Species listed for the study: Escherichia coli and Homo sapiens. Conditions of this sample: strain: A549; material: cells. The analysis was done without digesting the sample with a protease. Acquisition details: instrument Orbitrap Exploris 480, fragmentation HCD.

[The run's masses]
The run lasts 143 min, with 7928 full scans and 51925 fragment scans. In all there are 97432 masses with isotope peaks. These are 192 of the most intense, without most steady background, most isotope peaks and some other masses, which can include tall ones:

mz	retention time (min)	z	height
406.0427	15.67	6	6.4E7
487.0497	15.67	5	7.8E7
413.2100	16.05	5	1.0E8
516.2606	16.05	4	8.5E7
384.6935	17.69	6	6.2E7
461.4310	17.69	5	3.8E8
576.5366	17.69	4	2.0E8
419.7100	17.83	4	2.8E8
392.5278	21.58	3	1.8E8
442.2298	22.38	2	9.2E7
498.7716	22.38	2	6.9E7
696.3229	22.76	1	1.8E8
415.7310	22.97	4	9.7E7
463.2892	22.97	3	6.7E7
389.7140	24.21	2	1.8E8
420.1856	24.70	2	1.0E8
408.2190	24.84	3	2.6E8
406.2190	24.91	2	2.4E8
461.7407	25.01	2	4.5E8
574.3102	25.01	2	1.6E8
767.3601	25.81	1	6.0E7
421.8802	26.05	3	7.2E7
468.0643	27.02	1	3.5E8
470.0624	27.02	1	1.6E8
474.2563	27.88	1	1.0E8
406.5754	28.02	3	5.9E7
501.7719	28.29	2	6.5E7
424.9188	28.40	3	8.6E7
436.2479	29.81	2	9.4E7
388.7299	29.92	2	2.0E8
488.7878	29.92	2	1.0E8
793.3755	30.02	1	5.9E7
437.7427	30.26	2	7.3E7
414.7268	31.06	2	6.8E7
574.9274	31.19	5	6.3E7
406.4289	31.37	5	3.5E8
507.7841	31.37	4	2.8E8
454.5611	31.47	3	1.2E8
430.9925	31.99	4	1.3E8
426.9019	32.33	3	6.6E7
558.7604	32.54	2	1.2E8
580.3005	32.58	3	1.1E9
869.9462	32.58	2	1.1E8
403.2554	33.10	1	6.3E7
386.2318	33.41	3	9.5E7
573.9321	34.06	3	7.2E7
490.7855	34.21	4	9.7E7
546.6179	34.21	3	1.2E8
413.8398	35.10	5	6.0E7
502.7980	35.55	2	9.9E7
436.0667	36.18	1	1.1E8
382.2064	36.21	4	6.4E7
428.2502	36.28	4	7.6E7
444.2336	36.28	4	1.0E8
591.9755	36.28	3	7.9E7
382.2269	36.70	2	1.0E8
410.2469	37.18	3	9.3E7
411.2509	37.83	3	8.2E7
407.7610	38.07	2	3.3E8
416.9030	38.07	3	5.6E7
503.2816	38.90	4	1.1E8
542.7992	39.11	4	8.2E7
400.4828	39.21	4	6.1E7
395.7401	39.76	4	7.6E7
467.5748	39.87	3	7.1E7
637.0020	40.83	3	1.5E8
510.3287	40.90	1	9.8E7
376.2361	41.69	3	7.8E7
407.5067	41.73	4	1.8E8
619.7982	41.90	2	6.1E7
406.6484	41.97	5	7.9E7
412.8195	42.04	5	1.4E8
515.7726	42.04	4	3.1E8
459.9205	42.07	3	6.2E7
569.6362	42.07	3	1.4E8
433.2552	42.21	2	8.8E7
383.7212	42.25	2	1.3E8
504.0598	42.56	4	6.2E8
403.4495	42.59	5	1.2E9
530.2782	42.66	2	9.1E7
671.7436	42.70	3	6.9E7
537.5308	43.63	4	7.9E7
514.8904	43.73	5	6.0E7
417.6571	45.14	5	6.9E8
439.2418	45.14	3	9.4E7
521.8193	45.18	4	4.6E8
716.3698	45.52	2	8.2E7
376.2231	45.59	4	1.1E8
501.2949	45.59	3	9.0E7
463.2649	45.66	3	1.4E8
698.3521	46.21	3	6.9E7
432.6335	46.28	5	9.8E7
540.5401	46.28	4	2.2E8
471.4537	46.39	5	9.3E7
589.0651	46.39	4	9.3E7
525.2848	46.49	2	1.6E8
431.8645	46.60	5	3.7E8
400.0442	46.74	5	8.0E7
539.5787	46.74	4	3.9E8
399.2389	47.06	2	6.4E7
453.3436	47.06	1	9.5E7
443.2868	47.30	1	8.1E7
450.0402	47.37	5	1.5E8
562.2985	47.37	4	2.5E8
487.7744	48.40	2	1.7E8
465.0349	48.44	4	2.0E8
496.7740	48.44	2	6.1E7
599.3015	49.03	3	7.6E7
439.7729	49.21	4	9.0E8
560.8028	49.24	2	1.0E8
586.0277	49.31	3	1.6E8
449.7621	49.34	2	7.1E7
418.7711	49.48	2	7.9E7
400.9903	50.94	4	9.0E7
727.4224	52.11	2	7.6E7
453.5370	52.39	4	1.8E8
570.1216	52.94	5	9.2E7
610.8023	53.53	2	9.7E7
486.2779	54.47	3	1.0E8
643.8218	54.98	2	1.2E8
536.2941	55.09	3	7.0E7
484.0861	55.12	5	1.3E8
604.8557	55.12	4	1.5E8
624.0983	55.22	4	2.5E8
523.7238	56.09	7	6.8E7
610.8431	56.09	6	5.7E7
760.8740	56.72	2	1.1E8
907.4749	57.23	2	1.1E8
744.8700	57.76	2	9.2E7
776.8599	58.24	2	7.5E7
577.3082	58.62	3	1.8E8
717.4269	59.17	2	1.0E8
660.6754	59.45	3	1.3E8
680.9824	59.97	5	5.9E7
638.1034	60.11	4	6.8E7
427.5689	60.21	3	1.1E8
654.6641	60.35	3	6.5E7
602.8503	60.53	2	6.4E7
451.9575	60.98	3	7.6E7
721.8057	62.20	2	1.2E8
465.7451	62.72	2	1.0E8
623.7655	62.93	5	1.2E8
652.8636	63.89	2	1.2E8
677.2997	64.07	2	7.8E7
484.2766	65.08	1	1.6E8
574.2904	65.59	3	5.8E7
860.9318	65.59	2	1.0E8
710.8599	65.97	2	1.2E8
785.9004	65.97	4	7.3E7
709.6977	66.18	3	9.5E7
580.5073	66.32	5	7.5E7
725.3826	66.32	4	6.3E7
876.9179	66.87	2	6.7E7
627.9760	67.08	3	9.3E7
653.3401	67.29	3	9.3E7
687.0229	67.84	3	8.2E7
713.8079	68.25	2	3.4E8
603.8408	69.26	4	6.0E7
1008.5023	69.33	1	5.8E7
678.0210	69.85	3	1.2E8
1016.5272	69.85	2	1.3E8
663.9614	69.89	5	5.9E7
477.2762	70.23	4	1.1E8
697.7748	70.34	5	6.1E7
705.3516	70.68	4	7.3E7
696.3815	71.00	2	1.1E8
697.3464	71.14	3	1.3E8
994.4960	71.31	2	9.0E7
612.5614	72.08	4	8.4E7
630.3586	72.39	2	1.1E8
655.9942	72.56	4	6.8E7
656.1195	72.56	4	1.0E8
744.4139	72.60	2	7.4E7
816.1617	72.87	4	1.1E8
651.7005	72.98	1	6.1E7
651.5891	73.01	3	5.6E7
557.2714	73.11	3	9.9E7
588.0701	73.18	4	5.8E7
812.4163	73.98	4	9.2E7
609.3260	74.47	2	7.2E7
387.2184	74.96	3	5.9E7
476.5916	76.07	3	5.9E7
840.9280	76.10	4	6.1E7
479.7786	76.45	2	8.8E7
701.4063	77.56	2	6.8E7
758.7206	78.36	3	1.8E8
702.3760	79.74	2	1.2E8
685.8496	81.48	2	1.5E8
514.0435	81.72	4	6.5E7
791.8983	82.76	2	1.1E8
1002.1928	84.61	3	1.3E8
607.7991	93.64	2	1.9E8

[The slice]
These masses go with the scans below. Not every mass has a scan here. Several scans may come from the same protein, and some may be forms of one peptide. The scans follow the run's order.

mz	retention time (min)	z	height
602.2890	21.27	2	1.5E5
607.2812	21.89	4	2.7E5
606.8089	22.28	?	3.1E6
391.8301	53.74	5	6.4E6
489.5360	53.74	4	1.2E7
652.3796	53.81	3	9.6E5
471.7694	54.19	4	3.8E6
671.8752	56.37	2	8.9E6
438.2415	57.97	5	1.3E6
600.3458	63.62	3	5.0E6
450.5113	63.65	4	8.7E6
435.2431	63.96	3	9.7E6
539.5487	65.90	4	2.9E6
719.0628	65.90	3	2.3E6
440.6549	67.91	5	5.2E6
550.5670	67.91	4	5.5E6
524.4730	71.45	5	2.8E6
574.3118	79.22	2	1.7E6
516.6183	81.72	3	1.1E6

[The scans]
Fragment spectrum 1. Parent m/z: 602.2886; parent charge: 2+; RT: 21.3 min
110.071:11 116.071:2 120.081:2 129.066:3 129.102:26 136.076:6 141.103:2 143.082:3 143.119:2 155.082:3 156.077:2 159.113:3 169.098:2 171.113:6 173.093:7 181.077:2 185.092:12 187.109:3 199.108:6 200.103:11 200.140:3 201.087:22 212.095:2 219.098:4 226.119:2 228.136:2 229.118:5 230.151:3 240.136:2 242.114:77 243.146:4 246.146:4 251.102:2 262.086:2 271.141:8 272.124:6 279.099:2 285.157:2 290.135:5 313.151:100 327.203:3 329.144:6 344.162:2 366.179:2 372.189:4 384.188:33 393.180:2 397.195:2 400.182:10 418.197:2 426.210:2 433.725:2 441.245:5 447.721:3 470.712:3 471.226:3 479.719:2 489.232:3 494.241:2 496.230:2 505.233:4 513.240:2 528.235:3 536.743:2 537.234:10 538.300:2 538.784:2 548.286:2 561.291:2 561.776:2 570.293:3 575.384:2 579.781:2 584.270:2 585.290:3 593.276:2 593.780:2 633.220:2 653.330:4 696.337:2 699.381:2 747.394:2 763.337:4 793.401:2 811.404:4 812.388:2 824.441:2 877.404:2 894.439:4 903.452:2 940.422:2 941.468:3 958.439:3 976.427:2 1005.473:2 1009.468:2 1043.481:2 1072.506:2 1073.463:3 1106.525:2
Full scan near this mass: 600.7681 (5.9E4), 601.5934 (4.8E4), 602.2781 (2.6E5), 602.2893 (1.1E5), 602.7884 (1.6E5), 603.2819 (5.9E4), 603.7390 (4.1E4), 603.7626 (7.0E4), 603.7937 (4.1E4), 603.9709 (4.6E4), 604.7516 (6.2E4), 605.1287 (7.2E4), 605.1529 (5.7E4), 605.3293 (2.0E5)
Best hit: PTKNPDGTM[Oxidation]NL
Estimated confidence: highly likely
Source protein: SUMO-conjugating enzyme UBC9 (UBE2I, P63279)
Assignments: 171.113: a2; 199.108: b2; 228.136: y2-H2O; 229.118: y2-NH3; 246.146: y2; 327.203: b3; 393.180: y3; 397.195: b8-H2O++; 441.245: b4; 470.712: b9-H2O++; 479.719: b9++; 494.241: y9-H2O++; 528.235: b10-NH3++; 536.743: b10++; 538.300: b5; 570.293: parent-CH4SO++; 593.276: parent-H2O++; 593.780: parent-NH3++; 653.330: b6; 763.337: y7; 793.401: b8-H2O; 811.404: b8; 894.439: b9-CH4SO; 940.422: b9-H2O; 941.468: y9-CH4SO; 958.439: b9; 1005.473: y9; 1106.525: y10

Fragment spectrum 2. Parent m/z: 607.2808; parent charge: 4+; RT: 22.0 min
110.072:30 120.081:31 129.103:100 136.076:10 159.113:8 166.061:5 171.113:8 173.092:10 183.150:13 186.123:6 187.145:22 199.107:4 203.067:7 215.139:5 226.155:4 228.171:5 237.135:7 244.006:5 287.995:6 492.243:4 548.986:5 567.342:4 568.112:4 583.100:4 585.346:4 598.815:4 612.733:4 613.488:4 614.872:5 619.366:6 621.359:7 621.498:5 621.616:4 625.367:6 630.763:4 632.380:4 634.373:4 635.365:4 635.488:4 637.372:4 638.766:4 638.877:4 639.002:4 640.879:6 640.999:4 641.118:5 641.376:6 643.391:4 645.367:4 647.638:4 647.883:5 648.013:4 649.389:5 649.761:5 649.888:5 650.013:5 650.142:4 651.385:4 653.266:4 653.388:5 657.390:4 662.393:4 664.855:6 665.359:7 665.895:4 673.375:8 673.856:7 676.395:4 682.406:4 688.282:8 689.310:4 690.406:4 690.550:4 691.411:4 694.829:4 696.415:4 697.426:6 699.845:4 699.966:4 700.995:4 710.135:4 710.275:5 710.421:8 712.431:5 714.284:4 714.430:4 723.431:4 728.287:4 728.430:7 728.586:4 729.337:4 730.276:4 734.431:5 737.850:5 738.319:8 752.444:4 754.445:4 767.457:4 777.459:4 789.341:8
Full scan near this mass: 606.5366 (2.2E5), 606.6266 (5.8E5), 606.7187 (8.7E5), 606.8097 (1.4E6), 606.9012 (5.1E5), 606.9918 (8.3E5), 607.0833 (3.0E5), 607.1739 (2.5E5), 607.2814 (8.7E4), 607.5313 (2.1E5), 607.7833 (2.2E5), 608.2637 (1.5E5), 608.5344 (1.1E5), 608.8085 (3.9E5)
Best hit: no peptide assigned

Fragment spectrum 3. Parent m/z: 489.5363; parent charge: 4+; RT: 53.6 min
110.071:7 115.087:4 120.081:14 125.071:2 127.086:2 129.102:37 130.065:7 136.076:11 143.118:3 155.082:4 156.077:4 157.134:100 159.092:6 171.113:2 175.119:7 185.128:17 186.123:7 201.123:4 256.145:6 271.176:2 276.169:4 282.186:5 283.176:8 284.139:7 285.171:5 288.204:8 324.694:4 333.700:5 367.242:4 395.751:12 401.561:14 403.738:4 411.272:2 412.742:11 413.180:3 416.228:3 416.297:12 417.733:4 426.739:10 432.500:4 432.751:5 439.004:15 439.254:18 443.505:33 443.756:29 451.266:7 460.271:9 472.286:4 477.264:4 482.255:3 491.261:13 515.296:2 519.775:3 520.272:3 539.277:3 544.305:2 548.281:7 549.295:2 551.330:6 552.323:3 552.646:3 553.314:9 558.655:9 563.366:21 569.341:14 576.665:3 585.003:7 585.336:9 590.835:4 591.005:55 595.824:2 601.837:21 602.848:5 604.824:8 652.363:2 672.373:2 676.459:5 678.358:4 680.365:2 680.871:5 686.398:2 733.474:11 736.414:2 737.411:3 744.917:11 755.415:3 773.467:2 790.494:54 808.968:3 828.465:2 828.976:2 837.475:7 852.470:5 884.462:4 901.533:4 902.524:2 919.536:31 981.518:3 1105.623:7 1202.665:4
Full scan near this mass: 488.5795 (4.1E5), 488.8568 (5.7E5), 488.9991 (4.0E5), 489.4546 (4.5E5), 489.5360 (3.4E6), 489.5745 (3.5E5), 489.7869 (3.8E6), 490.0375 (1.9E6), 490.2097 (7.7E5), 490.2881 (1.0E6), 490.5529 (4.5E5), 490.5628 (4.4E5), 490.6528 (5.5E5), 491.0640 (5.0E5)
Best hit: AIPGKKGTPWEGGLFKLR
Estimated confidence: almost certain
Source protein: SUMO-conjugating enzyme UBC9 (UBE2I, P63279)
Assignments: 120.081: imm F; 127.086: int. PG-CO; 143.118: int. GL-CO; 155.082: int. PG; 157.134: a2; 159.092: imm W; 171.113: int. GL; 175.119: y1; 185.128: b2; 186.123: int. GK; 256.145: int. PW-CO; 271.176: y2-NH3; 276.169: int. FK; 283.176: int. PGK; 284.139: int. PW; 288.204: y2; 367.242: y6++; 395.751: y7++; 401.561: y10+++; 411.272: int. PGKK; 413.180: int. PWE; 416.297: y3; 443.505: y16++++; 443.756: y16++++ isotope; 451.266: y8-H2O++; 460.271: y8++; 544.305: y9-H2O++; 553.314: y9++; 558.655: y15+++; 563.366: y4; 569.341: int. PGKKGT; 591.005: y16+++; 601.837: y10++; 652.363: y11++; 680.871: y12++; 733.474: y6; 736.414: y13-NH3++; 744.917: y13++; 773.467: y7-NH3; 790.494: y7; 808.968: y14++; 828.465: y15-H2O++; 837.475: y15++; 901.533: y8-H2O; 919.536: y8; 1105.623: y9; 1202.665: y10

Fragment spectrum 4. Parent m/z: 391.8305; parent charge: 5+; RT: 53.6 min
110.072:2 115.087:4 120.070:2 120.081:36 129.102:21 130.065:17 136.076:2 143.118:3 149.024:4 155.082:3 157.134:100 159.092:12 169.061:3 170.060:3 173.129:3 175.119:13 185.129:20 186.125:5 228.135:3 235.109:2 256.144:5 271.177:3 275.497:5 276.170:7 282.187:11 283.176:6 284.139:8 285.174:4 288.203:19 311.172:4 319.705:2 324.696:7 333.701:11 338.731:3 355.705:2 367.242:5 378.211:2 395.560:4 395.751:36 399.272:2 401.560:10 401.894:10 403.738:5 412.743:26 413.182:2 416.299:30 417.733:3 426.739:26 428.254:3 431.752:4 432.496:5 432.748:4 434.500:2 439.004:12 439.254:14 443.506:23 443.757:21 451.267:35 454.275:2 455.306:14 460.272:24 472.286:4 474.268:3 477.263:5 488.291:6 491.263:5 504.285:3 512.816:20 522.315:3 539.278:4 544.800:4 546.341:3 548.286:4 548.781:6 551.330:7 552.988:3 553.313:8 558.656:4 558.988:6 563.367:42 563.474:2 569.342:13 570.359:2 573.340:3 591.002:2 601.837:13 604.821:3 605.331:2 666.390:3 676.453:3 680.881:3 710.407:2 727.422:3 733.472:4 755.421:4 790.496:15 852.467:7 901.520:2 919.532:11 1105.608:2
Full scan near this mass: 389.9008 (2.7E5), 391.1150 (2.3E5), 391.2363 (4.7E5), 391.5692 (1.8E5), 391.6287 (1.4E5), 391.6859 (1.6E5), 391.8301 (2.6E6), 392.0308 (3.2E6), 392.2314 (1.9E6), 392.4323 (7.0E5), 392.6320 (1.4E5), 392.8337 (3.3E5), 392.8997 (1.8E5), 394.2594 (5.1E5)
The same neutral mass as scan 3, at another charge and at about the same time. Shared peaks include scan 3's y8++, y9, y9++, y10++, y10+++, y12++, y15+++ and y16+++.
Best hit: AIPGKKGTPWEGGLFKLR
Estimated confidence: almost certain
Source protein: SUMO-conjugating enzyme UBC9 (UBE2I, P63279)
Assignments: 120.081: imm F; 155.082: int. PG; 157.134: a2; 159.092: imm W; 175.119: y1; 185.129: b2; 186.125: int. GK; 228.135: int. GGL; 256.144: int. PW-CO; 271.177: y2-NH3; 276.170: int. FK; 282.187: y4++; 283.176: int. PGK; 284.139: int. PW; 288.203: y2; 338.731: y5++; 367.242: y6++; 395.751: y7++; 399.272: y3-NH3; 401.560: y10+++; 401.894: y10+++ isotope; 413.182: int. PWE; 416.299: y3; 451.267: y8-H2O++; 460.272: y8++; 544.800: y9-NH3++; 546.341: y4-NH3; 553.313: y9++; 558.656: y15+++; 558.988: y15+++ isotope; 563.367: y4; 569.342: int. PGKKGT; 591.002: y16+++; 601.837: y10++; 676.453: y5; 680.881: y12++; 733.472: y6; 790.496: y7; 901.520: y8-H2O; 919.532: y8; 1105.608: y9

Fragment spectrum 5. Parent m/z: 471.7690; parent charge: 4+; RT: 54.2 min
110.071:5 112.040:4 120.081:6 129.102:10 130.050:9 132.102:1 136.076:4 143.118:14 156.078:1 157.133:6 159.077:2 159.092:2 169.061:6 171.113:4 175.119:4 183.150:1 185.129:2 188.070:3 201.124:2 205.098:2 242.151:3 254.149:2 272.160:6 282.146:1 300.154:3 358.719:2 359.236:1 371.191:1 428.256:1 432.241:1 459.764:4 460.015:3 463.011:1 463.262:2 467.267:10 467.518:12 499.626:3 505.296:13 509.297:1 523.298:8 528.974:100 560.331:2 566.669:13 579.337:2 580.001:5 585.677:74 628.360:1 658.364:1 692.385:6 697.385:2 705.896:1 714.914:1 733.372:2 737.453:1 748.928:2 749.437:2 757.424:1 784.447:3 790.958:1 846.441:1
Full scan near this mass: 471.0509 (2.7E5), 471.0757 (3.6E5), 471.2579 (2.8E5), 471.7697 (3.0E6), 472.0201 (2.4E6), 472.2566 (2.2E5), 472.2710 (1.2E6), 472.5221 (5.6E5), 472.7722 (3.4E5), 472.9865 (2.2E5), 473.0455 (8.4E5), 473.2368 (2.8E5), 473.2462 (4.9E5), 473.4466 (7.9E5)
Best hit: [Acetyl]-SGIALSRLAQERKAWR
Estimated confidence: almost certain
Source protein: SUMO-conjugating enzyme UBC9 (UBE2I, P63279)
Assignments: 130.050: b1; 143.118: int. GI-CO; 157.133: int. IA-CO; 159.077: a2; 159.092: imm W; 169.061: b2-H2O; 171.113: int. GI; 175.119: y1; 185.129: int. IA; 201.124: int. LS; 242.151: int. GIA; 272.160: a3; 282.146: b3-H2O; 300.154: b3; 358.719: y5++; 371.191: b4; 467.267: parent-H2O++++; 467.518: parent-NH3++++; 505.296: y12+++; 528.974: y13+++; 560.331: y4; 566.669: y14+++; 579.337: y9++; 585.677: y15+++; 692.385: y11-NH3++; 748.928: y12-NH3++; 784.447: y13-NH3++

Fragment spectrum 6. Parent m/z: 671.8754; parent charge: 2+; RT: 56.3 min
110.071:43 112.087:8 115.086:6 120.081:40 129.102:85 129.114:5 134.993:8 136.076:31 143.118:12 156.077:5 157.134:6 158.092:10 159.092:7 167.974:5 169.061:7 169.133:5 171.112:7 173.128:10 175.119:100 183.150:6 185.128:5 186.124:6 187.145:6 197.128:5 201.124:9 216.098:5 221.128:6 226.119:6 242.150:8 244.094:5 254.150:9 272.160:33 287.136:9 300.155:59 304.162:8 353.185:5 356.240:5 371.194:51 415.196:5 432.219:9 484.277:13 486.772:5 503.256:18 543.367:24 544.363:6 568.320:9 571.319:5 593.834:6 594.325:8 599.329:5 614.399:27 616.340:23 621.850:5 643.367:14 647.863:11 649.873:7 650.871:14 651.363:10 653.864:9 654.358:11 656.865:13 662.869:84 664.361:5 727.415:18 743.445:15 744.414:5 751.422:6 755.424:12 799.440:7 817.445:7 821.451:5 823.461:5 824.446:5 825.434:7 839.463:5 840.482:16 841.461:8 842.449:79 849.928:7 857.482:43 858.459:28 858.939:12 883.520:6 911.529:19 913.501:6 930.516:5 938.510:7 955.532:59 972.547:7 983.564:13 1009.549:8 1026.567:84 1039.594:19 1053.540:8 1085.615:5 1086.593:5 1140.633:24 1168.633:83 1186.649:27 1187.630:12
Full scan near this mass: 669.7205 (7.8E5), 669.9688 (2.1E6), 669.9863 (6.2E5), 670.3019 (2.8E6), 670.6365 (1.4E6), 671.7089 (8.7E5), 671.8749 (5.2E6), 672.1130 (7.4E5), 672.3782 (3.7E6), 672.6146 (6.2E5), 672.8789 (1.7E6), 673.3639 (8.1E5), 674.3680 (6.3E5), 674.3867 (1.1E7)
Against scan 5, the neutral mass is about 541.31 Da lighter. Shared peaks include that scan's b3, b4 and y1.
Best hit: [Acetyl]-SGIALSRLAQER
Estimated confidence: almost certain
Source protein: SUMO-conjugating enzyme UBC9 (UBE2I, P63279)
Assignments: 112.087: imm R-NH3; 129.114: imm R; 143.118: int. GI-CO; 157.134: int. IA-CO; 158.092: y1-NH3; 169.061: b2-H2O; 171.112: int. GI; 173.128: int. LS-CO; 175.119: y1; 185.128: int. IA; 201.124: int. LS; 242.150: int. GIA; 272.160: a3; 287.136: y2-NH3; 300.155: b3; 304.162: y2; 353.185: b4-H2O; 371.194: b4; 415.196: y3-NH3; 432.219: y3; 484.277: b5; 503.256: y4; 616.340: y5; 662.869: parent-H2O++; 727.415: b7; 755.424: y6-NH3; 823.461: b8-NH3; 840.482: b8; 841.461: y7-H2O; 842.449: y7-NH3; 911.529: b9; 955.532: y8-NH3; 972.547: y8; 1026.567: y9-NH3; 1039.594: b10; 1140.633: a11; 1168.633: b11
Apparently also in the isolation window: RAKPDFKELTVSNNDINEAGVRVL, charge 4, m/z 672.11; its peaks: 356.240: b3; 568.320: b5; 614.399: y6; 743.445: y7; 857.482: y8; 1085.615: b9

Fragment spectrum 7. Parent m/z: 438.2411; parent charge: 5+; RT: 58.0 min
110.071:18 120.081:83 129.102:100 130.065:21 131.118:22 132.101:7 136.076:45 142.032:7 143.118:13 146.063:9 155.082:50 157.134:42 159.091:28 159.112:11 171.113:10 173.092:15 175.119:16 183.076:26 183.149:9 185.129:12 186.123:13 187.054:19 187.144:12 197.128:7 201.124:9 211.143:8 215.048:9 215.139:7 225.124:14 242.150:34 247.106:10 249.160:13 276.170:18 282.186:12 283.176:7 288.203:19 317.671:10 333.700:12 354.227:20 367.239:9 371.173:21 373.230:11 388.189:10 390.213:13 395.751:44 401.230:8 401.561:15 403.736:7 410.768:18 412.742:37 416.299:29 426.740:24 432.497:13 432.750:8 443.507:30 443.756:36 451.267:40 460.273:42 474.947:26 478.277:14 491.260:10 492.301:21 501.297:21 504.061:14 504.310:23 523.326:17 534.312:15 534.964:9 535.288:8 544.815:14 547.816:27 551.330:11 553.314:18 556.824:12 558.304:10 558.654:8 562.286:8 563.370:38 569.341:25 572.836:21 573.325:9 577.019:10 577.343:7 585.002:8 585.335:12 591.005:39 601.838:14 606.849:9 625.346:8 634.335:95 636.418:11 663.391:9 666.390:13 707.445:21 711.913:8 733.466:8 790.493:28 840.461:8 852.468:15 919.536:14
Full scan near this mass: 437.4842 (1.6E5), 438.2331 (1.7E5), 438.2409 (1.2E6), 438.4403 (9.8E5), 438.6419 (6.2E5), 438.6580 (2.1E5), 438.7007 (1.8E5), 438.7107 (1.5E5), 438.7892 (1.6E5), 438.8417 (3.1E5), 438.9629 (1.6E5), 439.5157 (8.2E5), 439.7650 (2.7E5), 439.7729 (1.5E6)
Against scan 4, the neutral mass is about 232.05 Da heavier. The peaks in common include that scan's y7++, y8, y8++, y9++, y10++, y10+++, y15+++ and y16+++.
Best hit: ECAIPGKKGTPWEGGLFKLR
Estimated confidence: almost certain
Source protein: SUMO-conjugating enzyme UBC9 (UBE2I, P63279)
Assignments: 120.081: imm F; 159.091: imm W; 175.119: y1; 215.048: b2-H2O; 282.186: y4++; 283.176: int. PGK; 288.203: y2; 367.239: y6++; 395.751: y7++; 401.561: y10+++; 416.299: y3; 451.267: y8-H2O++; 460.273: y8++; 553.314: y9++; 558.654: y15+++; 563.370: y4; 569.341: int. PGKKGT; 591.005: y16+++; 601.838: y10++; 733.466: y6; 790.493: y7; 919.536: y8

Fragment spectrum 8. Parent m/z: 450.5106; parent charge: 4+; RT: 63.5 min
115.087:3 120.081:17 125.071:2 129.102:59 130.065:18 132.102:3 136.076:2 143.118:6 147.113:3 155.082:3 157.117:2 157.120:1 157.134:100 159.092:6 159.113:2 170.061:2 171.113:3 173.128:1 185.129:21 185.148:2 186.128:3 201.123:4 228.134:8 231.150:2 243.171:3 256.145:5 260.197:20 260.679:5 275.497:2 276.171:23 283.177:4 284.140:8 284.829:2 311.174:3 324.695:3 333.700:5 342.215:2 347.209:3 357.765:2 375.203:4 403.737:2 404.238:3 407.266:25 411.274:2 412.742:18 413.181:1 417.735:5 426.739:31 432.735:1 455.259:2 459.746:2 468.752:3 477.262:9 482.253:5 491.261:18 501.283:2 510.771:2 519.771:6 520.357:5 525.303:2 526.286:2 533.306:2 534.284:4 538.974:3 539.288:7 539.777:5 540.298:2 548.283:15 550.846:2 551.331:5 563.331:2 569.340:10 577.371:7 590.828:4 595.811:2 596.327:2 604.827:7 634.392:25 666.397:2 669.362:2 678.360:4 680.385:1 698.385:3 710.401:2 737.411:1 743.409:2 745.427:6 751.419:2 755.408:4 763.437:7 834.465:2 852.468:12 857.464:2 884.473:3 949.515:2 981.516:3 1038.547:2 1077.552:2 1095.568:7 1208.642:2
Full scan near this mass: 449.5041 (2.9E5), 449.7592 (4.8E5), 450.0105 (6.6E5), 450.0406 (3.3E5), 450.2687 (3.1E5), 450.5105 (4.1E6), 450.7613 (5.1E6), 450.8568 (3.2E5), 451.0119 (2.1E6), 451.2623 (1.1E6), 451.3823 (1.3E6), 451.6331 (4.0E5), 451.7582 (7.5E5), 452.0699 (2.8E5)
Against scan 3, this peptide measures about 156.10 Da lighter. Shared peaks include that scan's b2. Shifted by that mass: scan 3's y2 to 132.102 (y1 here), y3 to 260.197 (y2 here), y4 to 407.266 (y3 here), y6 to 577.371 (y5 here), y7 to 634.392 (y6 here).
Best hit: AIPGKKGTPWEGGLFKL
Estimated confidence: almost certain
Source protein: SUMO-conjugating enzyme UBC9 (UBE2I, P63279)
Assignments: 120.081: imm F; 132.102: y1; 157.134: a2; 159.092: imm W; 185.129: b2; 228.134: int. GGL; 243.171: y2-NH3; 260.197: y2; 260.679: y4++; 283.177: int. PGK; 375.203: int. GGLF; 407.266: y3; 411.274: int. PGKK; 413.181: int. PWE; 538.974: y15+++; 569.340: int. PGKKGT; 577.371: y5; 634.392: y6; 745.427: y7-H2O; 763.437: y7; 834.465: b16++; 949.515: y8

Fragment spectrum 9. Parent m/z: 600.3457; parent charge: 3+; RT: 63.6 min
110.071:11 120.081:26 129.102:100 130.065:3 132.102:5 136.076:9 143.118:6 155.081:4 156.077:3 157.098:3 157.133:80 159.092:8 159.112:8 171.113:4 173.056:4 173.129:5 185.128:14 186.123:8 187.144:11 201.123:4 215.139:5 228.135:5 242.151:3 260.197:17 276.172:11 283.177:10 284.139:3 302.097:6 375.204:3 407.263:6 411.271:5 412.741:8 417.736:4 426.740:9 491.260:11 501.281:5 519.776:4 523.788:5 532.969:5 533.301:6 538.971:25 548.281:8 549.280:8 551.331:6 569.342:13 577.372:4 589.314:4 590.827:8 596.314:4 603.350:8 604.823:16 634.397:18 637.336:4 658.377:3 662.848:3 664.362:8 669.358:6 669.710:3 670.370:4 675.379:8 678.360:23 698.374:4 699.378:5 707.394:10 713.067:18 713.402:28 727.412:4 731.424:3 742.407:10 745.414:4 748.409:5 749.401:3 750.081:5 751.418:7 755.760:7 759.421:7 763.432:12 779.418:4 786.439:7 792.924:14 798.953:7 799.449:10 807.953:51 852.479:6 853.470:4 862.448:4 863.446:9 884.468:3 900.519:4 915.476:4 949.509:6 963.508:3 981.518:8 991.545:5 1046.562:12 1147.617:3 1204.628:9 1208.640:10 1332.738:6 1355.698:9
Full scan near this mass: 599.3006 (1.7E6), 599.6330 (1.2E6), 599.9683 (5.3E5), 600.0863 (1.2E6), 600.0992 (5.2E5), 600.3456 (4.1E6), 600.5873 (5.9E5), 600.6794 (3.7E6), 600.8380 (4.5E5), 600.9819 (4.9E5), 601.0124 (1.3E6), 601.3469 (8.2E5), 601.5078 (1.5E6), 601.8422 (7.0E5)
Same neutral mass as scan 8, at another charge and at about the same time. Shared peaks include that scan's y1, y2, y3, y5, y6, y7, y8 and y15+++.
Best hit: AIPGKKGTPWEGGLFKL
Estimated confidence: almost certain
Source protein: SUMO-conjugating enzyme UBC9 (UBE2I, P63279)
Assignments: 120.081: imm F; 132.102: y1; 157.133: a2; 159.092: imm W; 185.128: b2; 228.135: int. GGL; 260.197: y2; 283.177: int. PGK; 375.204: int. GGLF; 407.263: y3; 411.271: int. PGKK; 523.788: y9++; 538.971: y15+++; 569.342: int. PGKKGT; 577.372: y5; 634.397: y6; 745.414: y7-H2O; 759.421: y14++; 763.432: y7; 798.953: y15-H2O++; 799.449: y15-NH3++; 807.953: y15++; 949.509: y8; 1046.562: y9; 1147.617: y10; 1204.628: y11; 1332.738: y12

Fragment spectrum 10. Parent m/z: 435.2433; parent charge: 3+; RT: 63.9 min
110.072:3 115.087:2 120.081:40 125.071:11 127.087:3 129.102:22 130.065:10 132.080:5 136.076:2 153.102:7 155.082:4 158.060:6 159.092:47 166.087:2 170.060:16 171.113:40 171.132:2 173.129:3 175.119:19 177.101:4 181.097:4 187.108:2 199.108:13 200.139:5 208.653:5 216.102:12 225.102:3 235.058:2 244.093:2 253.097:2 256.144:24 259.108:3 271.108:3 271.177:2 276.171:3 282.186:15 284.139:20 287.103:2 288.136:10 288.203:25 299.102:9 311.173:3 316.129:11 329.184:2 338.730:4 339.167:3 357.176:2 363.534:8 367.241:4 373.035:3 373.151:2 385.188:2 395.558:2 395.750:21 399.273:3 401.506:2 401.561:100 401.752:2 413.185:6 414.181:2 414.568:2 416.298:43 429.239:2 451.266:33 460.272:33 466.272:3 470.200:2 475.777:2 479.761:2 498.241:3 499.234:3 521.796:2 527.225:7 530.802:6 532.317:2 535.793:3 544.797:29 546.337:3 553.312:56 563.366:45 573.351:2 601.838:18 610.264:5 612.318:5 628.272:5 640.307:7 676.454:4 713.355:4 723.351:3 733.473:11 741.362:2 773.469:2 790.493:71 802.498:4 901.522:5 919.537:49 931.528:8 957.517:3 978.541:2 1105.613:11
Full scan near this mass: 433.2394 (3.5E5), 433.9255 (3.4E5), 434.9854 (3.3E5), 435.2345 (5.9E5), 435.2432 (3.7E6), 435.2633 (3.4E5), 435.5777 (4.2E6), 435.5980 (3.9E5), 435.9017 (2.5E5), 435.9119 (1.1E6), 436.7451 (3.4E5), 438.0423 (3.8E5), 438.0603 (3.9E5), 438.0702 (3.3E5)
Against scan 3, the neutral mass is about 651.41 Da lighter. Recurring here: scan 3's y7, y7++, y8, y8++, y9, y9++, y10++ and y10+++.
Best hit: TPWEGGLFKLR
Estimated confidence: almost certain
Source protein: SUMO-conjugating enzyme UBC9 (UBE2I, P63279)
Assignments: 120.081: imm F; 159.092: imm W; 171.113: a2; 175.119: y1; 181.097: b2-H2O; 199.108: b2; 200.139: y3-NH3++; 208.653: y3++; 244.093: int. EGG; 256.144: int. PW-CO; 271.177: y2-NH3; 276.171: int. FK; 282.186: y4++; 284.139: int. PW; 288.136: int. WE-CO; 288.203: y2; 316.129: int. WE; 338.730: y5++; 357.176: int. EGGL; 367.241: y6++; 373.151: int. WEG; 385.188: b3; 395.750: y7++; 399.273: y3-NH3; 401.561: y10+++; 413.185: int. PWE; 416.298: y3; 429.239: parent-H2O+++; 451.266: y8-H2O++; 460.272: y8++; 470.200: int. PWEG; 527.225: int. PWEGG; 544.797: y9-NH3++; 546.337: y4-NH3; 553.312: y9++; 563.366: y4; 601.838: y10++; 610.264: b6-H2O; 628.272: b6; 640.307: int. PWEGGL; 676.454: y5; 723.351: b7-H2O; 733.473: y6; 741.362: b7; 773.469: y7-NH3; 790.493: y7; 901.522: y8-H2O; 919.537: y8; 1105.613: y9

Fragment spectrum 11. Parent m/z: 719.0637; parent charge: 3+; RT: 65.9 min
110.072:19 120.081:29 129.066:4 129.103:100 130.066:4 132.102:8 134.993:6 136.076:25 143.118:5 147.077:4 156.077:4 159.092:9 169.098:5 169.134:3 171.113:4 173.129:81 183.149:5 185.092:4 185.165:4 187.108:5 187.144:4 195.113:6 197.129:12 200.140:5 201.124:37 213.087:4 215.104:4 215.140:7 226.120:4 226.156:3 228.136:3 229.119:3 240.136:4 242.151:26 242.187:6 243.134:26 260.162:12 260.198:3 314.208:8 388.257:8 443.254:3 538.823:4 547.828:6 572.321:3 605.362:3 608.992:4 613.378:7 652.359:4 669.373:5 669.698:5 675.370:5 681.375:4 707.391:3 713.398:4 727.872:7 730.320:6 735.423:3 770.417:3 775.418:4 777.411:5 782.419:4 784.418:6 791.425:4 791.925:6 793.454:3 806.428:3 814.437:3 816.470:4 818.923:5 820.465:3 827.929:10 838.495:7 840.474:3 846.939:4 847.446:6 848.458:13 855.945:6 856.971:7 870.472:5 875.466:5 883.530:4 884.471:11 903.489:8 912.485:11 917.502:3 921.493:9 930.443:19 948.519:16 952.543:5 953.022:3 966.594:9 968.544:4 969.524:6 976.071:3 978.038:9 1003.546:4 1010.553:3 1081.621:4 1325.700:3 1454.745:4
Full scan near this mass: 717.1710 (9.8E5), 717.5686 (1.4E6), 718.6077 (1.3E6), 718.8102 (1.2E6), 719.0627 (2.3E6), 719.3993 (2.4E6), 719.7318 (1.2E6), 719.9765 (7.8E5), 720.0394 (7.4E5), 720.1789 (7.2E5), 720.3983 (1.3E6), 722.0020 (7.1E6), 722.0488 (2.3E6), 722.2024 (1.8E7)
Best hit: SILEEDKDWRPAITIKQI
Estimated confidence: almost certain
Source protein: SUMO-conjugating enzyme UBC9 (UBE2I, P63279)
Assignments: 132.102: y1; 159.092: imm W; 173.129: a2; 201.124: b2; 242.151: y2-H2O; 243.134: y2-NH3; 260.162: y2; 314.208: b3; 388.257: y3; 443.254: b4; 613.378: y10++; 652.359: y16+++; 713.398: parent-NH3+++; 777.411: b13++; 818.923: b14-H2O++; 827.929: b14++; 848.458: y14-NH3++; 856.971: y14++; 875.466: b15-H2O++; 884.471: b15++; 912.485: y15-H2O++; 921.493: y15++; 930.443: b8; 948.519: b16++; 969.524: y16-NH3++; 978.038: y16++; 1003.546: b17-H2O++

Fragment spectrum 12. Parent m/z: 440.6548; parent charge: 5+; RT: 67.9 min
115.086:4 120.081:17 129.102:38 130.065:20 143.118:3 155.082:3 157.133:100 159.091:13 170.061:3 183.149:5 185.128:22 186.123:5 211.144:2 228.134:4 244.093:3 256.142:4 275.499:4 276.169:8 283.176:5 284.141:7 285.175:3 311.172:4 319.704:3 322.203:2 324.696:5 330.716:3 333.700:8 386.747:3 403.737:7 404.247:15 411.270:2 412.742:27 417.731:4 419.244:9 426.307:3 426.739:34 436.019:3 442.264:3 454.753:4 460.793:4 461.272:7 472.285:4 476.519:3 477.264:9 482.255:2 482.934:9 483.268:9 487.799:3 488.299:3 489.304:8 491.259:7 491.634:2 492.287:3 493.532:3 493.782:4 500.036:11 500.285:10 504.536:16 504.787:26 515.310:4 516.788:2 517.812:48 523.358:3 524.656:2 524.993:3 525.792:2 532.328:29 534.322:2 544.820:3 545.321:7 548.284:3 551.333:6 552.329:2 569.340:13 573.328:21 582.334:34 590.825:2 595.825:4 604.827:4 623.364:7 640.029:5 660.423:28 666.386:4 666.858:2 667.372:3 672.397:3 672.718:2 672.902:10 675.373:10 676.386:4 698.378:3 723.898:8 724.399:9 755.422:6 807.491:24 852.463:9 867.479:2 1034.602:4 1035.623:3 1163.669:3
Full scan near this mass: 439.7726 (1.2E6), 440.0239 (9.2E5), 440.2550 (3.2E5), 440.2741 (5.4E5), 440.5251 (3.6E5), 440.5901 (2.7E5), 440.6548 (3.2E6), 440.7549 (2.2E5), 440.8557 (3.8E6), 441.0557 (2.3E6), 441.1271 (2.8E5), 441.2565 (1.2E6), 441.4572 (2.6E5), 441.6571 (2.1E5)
Compared with scan 4, the neutral mass is about 244.12 Da heavier. The peaks in common include that scan's b2. Moved by the same mass, divided by the ion's charge: scan 4's y1 to 419.244 (y3 here), y2 to 532.328 (y4 here), y3 to 660.423 (y5 here), y4 to 807.491 (y6 here), y4++ to 404.247 (y6++ here).
Best hit: AIPGKKGTPWEGGLFKLRML
Estimated confidence: almost certain
Source protein: SUMO-conjugating enzyme UBC9 (UBE2I, P63279)
Assignments: 120.081: imm F; 155.082: int. PG; 157.133: a2; 159.091: imm W; 183.149: int. IP-CO; 185.128: b2; 186.123: int. GK; 211.144: int. IP; 228.134: int. GGL; 244.093: int. EGG; 256.142: int. PW-CO; 276.169: int. FK; 283.176: int. PGK; 284.141: int. PW; 322.203: y5-NH3++; 330.716: y5++; 404.247: y6++; 411.270: int. PGKK; 419.244: y3; 460.793: y7++; 482.934: y12+++; 483.268: y12+++ isotope; 489.304: y8++; 517.812: y9++; 532.328: y4; 569.340: int. PGKKGT; 573.328: y10-H2O++; 582.334: y10++; 640.029: y17+++; 660.423: y5; 666.858: y11-NH3++; 675.373: y11++; 723.898: y12++; 724.399: y12++ isotope; 807.491: y6; 1163.669: y10

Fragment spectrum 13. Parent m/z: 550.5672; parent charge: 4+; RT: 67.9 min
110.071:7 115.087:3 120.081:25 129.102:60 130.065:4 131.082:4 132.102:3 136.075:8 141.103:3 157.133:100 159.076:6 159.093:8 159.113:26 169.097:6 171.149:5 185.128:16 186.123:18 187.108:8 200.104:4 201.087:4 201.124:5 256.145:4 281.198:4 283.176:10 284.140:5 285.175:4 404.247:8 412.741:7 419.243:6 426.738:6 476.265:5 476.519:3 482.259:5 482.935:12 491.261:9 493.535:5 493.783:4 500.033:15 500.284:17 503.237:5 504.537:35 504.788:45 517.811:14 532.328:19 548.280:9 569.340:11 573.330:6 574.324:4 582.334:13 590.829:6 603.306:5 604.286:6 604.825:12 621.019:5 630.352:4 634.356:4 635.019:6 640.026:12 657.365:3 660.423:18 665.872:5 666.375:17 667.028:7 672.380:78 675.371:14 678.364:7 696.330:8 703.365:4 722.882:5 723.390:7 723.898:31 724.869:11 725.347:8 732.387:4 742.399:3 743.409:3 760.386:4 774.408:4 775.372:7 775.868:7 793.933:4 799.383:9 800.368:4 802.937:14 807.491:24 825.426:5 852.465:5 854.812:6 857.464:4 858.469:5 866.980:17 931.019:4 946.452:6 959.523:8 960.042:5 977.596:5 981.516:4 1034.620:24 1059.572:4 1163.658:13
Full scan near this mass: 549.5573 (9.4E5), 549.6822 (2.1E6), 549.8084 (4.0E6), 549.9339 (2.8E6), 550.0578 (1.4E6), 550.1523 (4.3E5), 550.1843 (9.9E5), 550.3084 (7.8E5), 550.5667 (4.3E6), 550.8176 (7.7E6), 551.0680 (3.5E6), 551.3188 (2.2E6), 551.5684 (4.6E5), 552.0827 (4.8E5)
Same neutral mass as scan 12, in a different charge state and at about the same time. Shared peaks include scan 12's y6++, y9++, y10, y10++, y11++, y12++, y12+++ and y17+++.
Best hit: AIPGKKGTPWEGGLFKLRML
Estimated confidence: almost certain
Source protein: SUMO-conjugating enzyme UBC9 (UBE2I, P63279)
Assignments: 120.081: imm F; 131.082: int. GT-CO; 132.102: y1; 157.133: a2; 159.076: int. GT; 159.093: imm W; 185.128: b2; 186.123: int. GK; 256.145: int. PW-CO; 283.176: int. PGK; 284.140: int. PW; 404.247: y6++; 419.243: y3; 482.935: y12+++; 504.537: y18++++; 504.788: y18++++ isotope; 517.811: y9++; 532.328: y4; 569.340: int. PGKKGT; 573.330: y10-H2O++; 574.324: b11-H2O++; 582.334: y10++; 621.019: y16+++; 640.026: y17+++; 660.423: y5; 666.375: y11-H2O++; 672.380: y18+++; 675.371: y11++; 723.898: y12++; 793.933: y14-H2O++; 802.937: y14++; 807.491: y6; 858.469: y15-NH3++; 866.980: y15++; 931.019: y16++; 960.042: b18-H2O++; 977.596: y8; 1034.620: y9; 1163.658: y10

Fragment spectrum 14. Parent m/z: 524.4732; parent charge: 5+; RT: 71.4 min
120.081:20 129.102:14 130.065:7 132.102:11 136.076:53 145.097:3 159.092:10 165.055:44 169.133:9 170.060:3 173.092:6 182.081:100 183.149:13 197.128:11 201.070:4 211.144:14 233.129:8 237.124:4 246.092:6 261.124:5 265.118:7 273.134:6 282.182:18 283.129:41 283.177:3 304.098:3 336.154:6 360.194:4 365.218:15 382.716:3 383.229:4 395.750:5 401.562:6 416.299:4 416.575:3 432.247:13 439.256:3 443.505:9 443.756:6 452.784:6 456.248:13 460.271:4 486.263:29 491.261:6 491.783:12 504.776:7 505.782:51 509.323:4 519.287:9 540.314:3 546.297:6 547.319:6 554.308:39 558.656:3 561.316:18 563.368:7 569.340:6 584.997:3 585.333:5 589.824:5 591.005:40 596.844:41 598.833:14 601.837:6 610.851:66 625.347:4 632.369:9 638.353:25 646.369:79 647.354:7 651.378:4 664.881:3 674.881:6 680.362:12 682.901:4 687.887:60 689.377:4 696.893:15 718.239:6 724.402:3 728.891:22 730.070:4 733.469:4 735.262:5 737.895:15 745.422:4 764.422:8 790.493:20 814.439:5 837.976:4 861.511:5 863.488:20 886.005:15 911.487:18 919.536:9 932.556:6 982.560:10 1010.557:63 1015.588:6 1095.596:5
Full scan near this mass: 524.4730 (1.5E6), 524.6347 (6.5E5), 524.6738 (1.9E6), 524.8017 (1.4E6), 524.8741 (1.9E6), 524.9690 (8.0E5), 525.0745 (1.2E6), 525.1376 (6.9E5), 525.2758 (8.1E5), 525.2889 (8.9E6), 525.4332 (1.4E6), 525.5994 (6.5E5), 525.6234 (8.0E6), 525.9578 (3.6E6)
Relative to scan 7, this peptide measures about 431.16 Da heavier. Shared peaks include that scan's y7, y7++, y8, y8++, y10++, y10+++, y15+++ and y16+++.
Best hit: MNWECAIPGKKGTPWEGGLFKLR
Estimated confidence: highly likely
Source protein: SUMO-conjugating enzyme UBC9 (UBE2I, P63279)
Assignments: 120.081: imm F; 159.092: imm W; 246.092: b2; 395.750: y7++; 401.562: y10+++; 416.299: y3; 460.271: y8++; 558.656: y15+++; 563.368: y4; 591.005: y16+++; 601.837: y10++; 718.239: b6-NH3; 733.469: y6; 735.262: b6; 790.493: y7; 886.005: y16++; 919.536: y8

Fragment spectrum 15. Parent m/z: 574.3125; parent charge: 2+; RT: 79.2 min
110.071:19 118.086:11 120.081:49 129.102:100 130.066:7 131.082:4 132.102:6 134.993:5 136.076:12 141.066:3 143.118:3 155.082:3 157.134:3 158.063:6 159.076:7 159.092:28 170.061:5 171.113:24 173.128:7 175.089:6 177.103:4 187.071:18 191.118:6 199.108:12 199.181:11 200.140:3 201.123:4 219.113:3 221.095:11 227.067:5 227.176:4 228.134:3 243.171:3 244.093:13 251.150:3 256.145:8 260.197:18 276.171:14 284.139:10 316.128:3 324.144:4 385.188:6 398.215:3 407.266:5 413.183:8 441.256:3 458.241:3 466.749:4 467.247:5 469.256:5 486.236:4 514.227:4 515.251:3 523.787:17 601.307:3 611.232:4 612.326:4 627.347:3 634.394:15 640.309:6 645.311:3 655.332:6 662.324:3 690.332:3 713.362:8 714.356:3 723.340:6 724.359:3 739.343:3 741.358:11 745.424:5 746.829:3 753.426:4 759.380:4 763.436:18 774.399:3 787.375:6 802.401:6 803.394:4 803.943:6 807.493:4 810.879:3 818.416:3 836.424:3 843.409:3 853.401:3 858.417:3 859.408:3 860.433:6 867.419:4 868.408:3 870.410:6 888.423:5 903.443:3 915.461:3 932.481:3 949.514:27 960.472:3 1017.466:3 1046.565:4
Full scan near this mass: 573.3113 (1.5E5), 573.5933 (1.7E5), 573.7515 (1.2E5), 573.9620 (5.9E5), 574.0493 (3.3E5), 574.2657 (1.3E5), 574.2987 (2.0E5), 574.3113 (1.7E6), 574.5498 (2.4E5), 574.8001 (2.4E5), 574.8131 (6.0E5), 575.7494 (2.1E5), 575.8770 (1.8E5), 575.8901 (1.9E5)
Against scan 10, the neutral mass is about 156.10 Da lighter. The peaks in common include that scan's b2, b3 and b7. Moved by the same mass: scan 10's y2 to 132.102 (y1 here), y3 to 260.197 (y2 here), y4 to 407.266 (y3 here), y7 to 634.394 (y6 here), y8 to 763.436 (y7 here).
Best hit: TPWEGGLFKL
Estimated confidence: almost certain
Source protein: SUMO-conjugating enzyme UBC9 (UBE2I, P63279)
Assignments: 120.081: imm F; 132.102: y1; 159.092: imm W; 171.113: a2; 199.108: b2; 228.134: int. GGL; 243.171: y2-NH3; 244.093: int. EGG; 260.197: y2; 385.188: b3; 407.266: y3; 413.183: int. PWE; 466.749: y8-NH3++; 486.236: a4; 514.227: b4; 523.787: y9++; 634.394: y6; 640.309: int. PWEGGL; 713.362: a7; 723.340: b7-H2O; 741.358: b7; 745.424: y7-H2O; 763.436: y7; 860.433: a8; 870.410: b8-H2O; 888.423: b8; 932.481: y8-NH3; 949.514: y8; 1046.565: y9

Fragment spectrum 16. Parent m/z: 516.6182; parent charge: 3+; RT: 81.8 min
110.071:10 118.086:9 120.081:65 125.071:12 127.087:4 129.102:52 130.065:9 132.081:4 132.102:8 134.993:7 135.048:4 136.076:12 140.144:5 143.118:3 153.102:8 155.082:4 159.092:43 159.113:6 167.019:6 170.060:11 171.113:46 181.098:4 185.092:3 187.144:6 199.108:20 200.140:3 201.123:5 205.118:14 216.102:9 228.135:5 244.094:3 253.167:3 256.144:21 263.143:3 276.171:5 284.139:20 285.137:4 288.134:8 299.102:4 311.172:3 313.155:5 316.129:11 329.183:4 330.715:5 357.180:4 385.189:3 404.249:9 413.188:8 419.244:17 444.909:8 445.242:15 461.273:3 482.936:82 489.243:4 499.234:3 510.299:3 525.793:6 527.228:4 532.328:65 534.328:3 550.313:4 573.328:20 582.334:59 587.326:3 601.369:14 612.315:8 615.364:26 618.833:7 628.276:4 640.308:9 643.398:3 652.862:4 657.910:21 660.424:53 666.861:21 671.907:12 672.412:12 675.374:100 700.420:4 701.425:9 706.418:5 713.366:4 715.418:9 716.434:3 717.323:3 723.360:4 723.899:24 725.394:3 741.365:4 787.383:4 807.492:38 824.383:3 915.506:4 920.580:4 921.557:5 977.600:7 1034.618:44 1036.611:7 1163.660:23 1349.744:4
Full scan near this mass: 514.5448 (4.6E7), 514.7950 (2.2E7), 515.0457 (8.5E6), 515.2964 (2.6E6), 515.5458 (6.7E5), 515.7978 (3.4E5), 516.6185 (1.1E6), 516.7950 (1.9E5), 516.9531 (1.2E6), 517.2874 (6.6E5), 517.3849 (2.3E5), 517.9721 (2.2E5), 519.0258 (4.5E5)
Relative to scan 10, the neutral mass is about 244.12 Da heavier. Recurring here: scan 10's b2, b3, b6 and b7. Moved by the same mass, divided by the ion's charge: scan 10's y1 to 419.244 (y3 here), y2 to 532.328 (y4 here), y3 to 660.424 (y5 here), y3++ to 330.715 (y5++ here), y4 to 807.492 (y6 here).
Best hit: TPWEGGLFKLRML
Estimated confidence: almost certain
Source protein: SUMO-conjugating enzyme UBC9 (UBE2I, P63279)
Assignments: 120.081: imm F; 132.102: y1; 159.092: imm W; 171.113: a2; 181.098: b2-H2O; 199.108: b2; 228.135: int. GGL; 244.094: int. EGG; 256.144: int. PW-CO; 263.143: y2; 276.171: int. FK; 284.139: int. PW; 288.134: int. WE-CO; 316.129: int. WE; 330.715: y5++; 385.189: b3; 404.249: y6++; 419.244: y3; 482.936: y12+++; 527.228: int. PWEGG; 532.328: y4; 573.328: y10-H2O++; 582.334: y10++; 628.276: b6; 640.308: int. PWEGGL; 643.398: y5-NH3; 660.424: y5; 666.861: y11-NH3++; 675.374: y11++; 713.366: a7; 723.899: y12++; 741.365: b7; 807.492: y6; 920.580: y7; 977.600: y8; 1034.618: y9; 1163.660: y10; 1349.744: y11

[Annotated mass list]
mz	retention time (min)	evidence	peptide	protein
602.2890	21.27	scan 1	PTKNPDGTM[Oxidation]NL	UBE2I
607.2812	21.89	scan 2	not assigned	-
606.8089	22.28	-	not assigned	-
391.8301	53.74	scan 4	AIPGKKGTPWEGGLFKLR	UBE2I
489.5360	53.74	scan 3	AIPGKKGTPWEGGLFKLR	UBE2I
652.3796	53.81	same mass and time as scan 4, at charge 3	AIPGKKGTPWEGGLFKLR	UBE2I
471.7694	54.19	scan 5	[Acetyl]-SGIALSRLAQERKAWR	UBE2I
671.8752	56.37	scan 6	[Acetyl]-SGIALSRLAQER	UBE2I
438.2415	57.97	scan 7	ECAIPGKKGTPWEGGLFKLR	UBE2I
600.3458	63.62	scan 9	AIPGKKGTPWEGGLFKL	UBE2I
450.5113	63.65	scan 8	AIPGKKGTPWEGGLFKL	UBE2I
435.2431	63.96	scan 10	TPWEGGLFKLR	UBE2I
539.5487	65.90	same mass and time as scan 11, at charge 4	SILEEDKDWRPAITIKQI	UBE2I
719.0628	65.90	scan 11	SILEEDKDWRPAITIKQI	UBE2I
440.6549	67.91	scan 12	AIPGKKGTPWEGGLFKLRML	UBE2I
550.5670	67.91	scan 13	AIPGKKGTPWEGGLFKLRML	UBE2I
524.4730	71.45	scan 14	MNWECAIPGKKGTPWEGGLFKLR	UBE2I
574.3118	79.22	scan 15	TPWEGGLFKL	UBE2I
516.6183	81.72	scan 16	TPWEGGLFKLRML	UBE2I

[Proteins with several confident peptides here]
- Scans 1, 3, 4, 5, 6, 7, 8, 9, 10, 11, 12, 13, 14, 15 and 16: 12 peptides of SUMO-conjugating enzyme UBC9 (UBE2I, P63279). These scans cover residues 2-17, 28-63 and 95-112 of its 158 residues.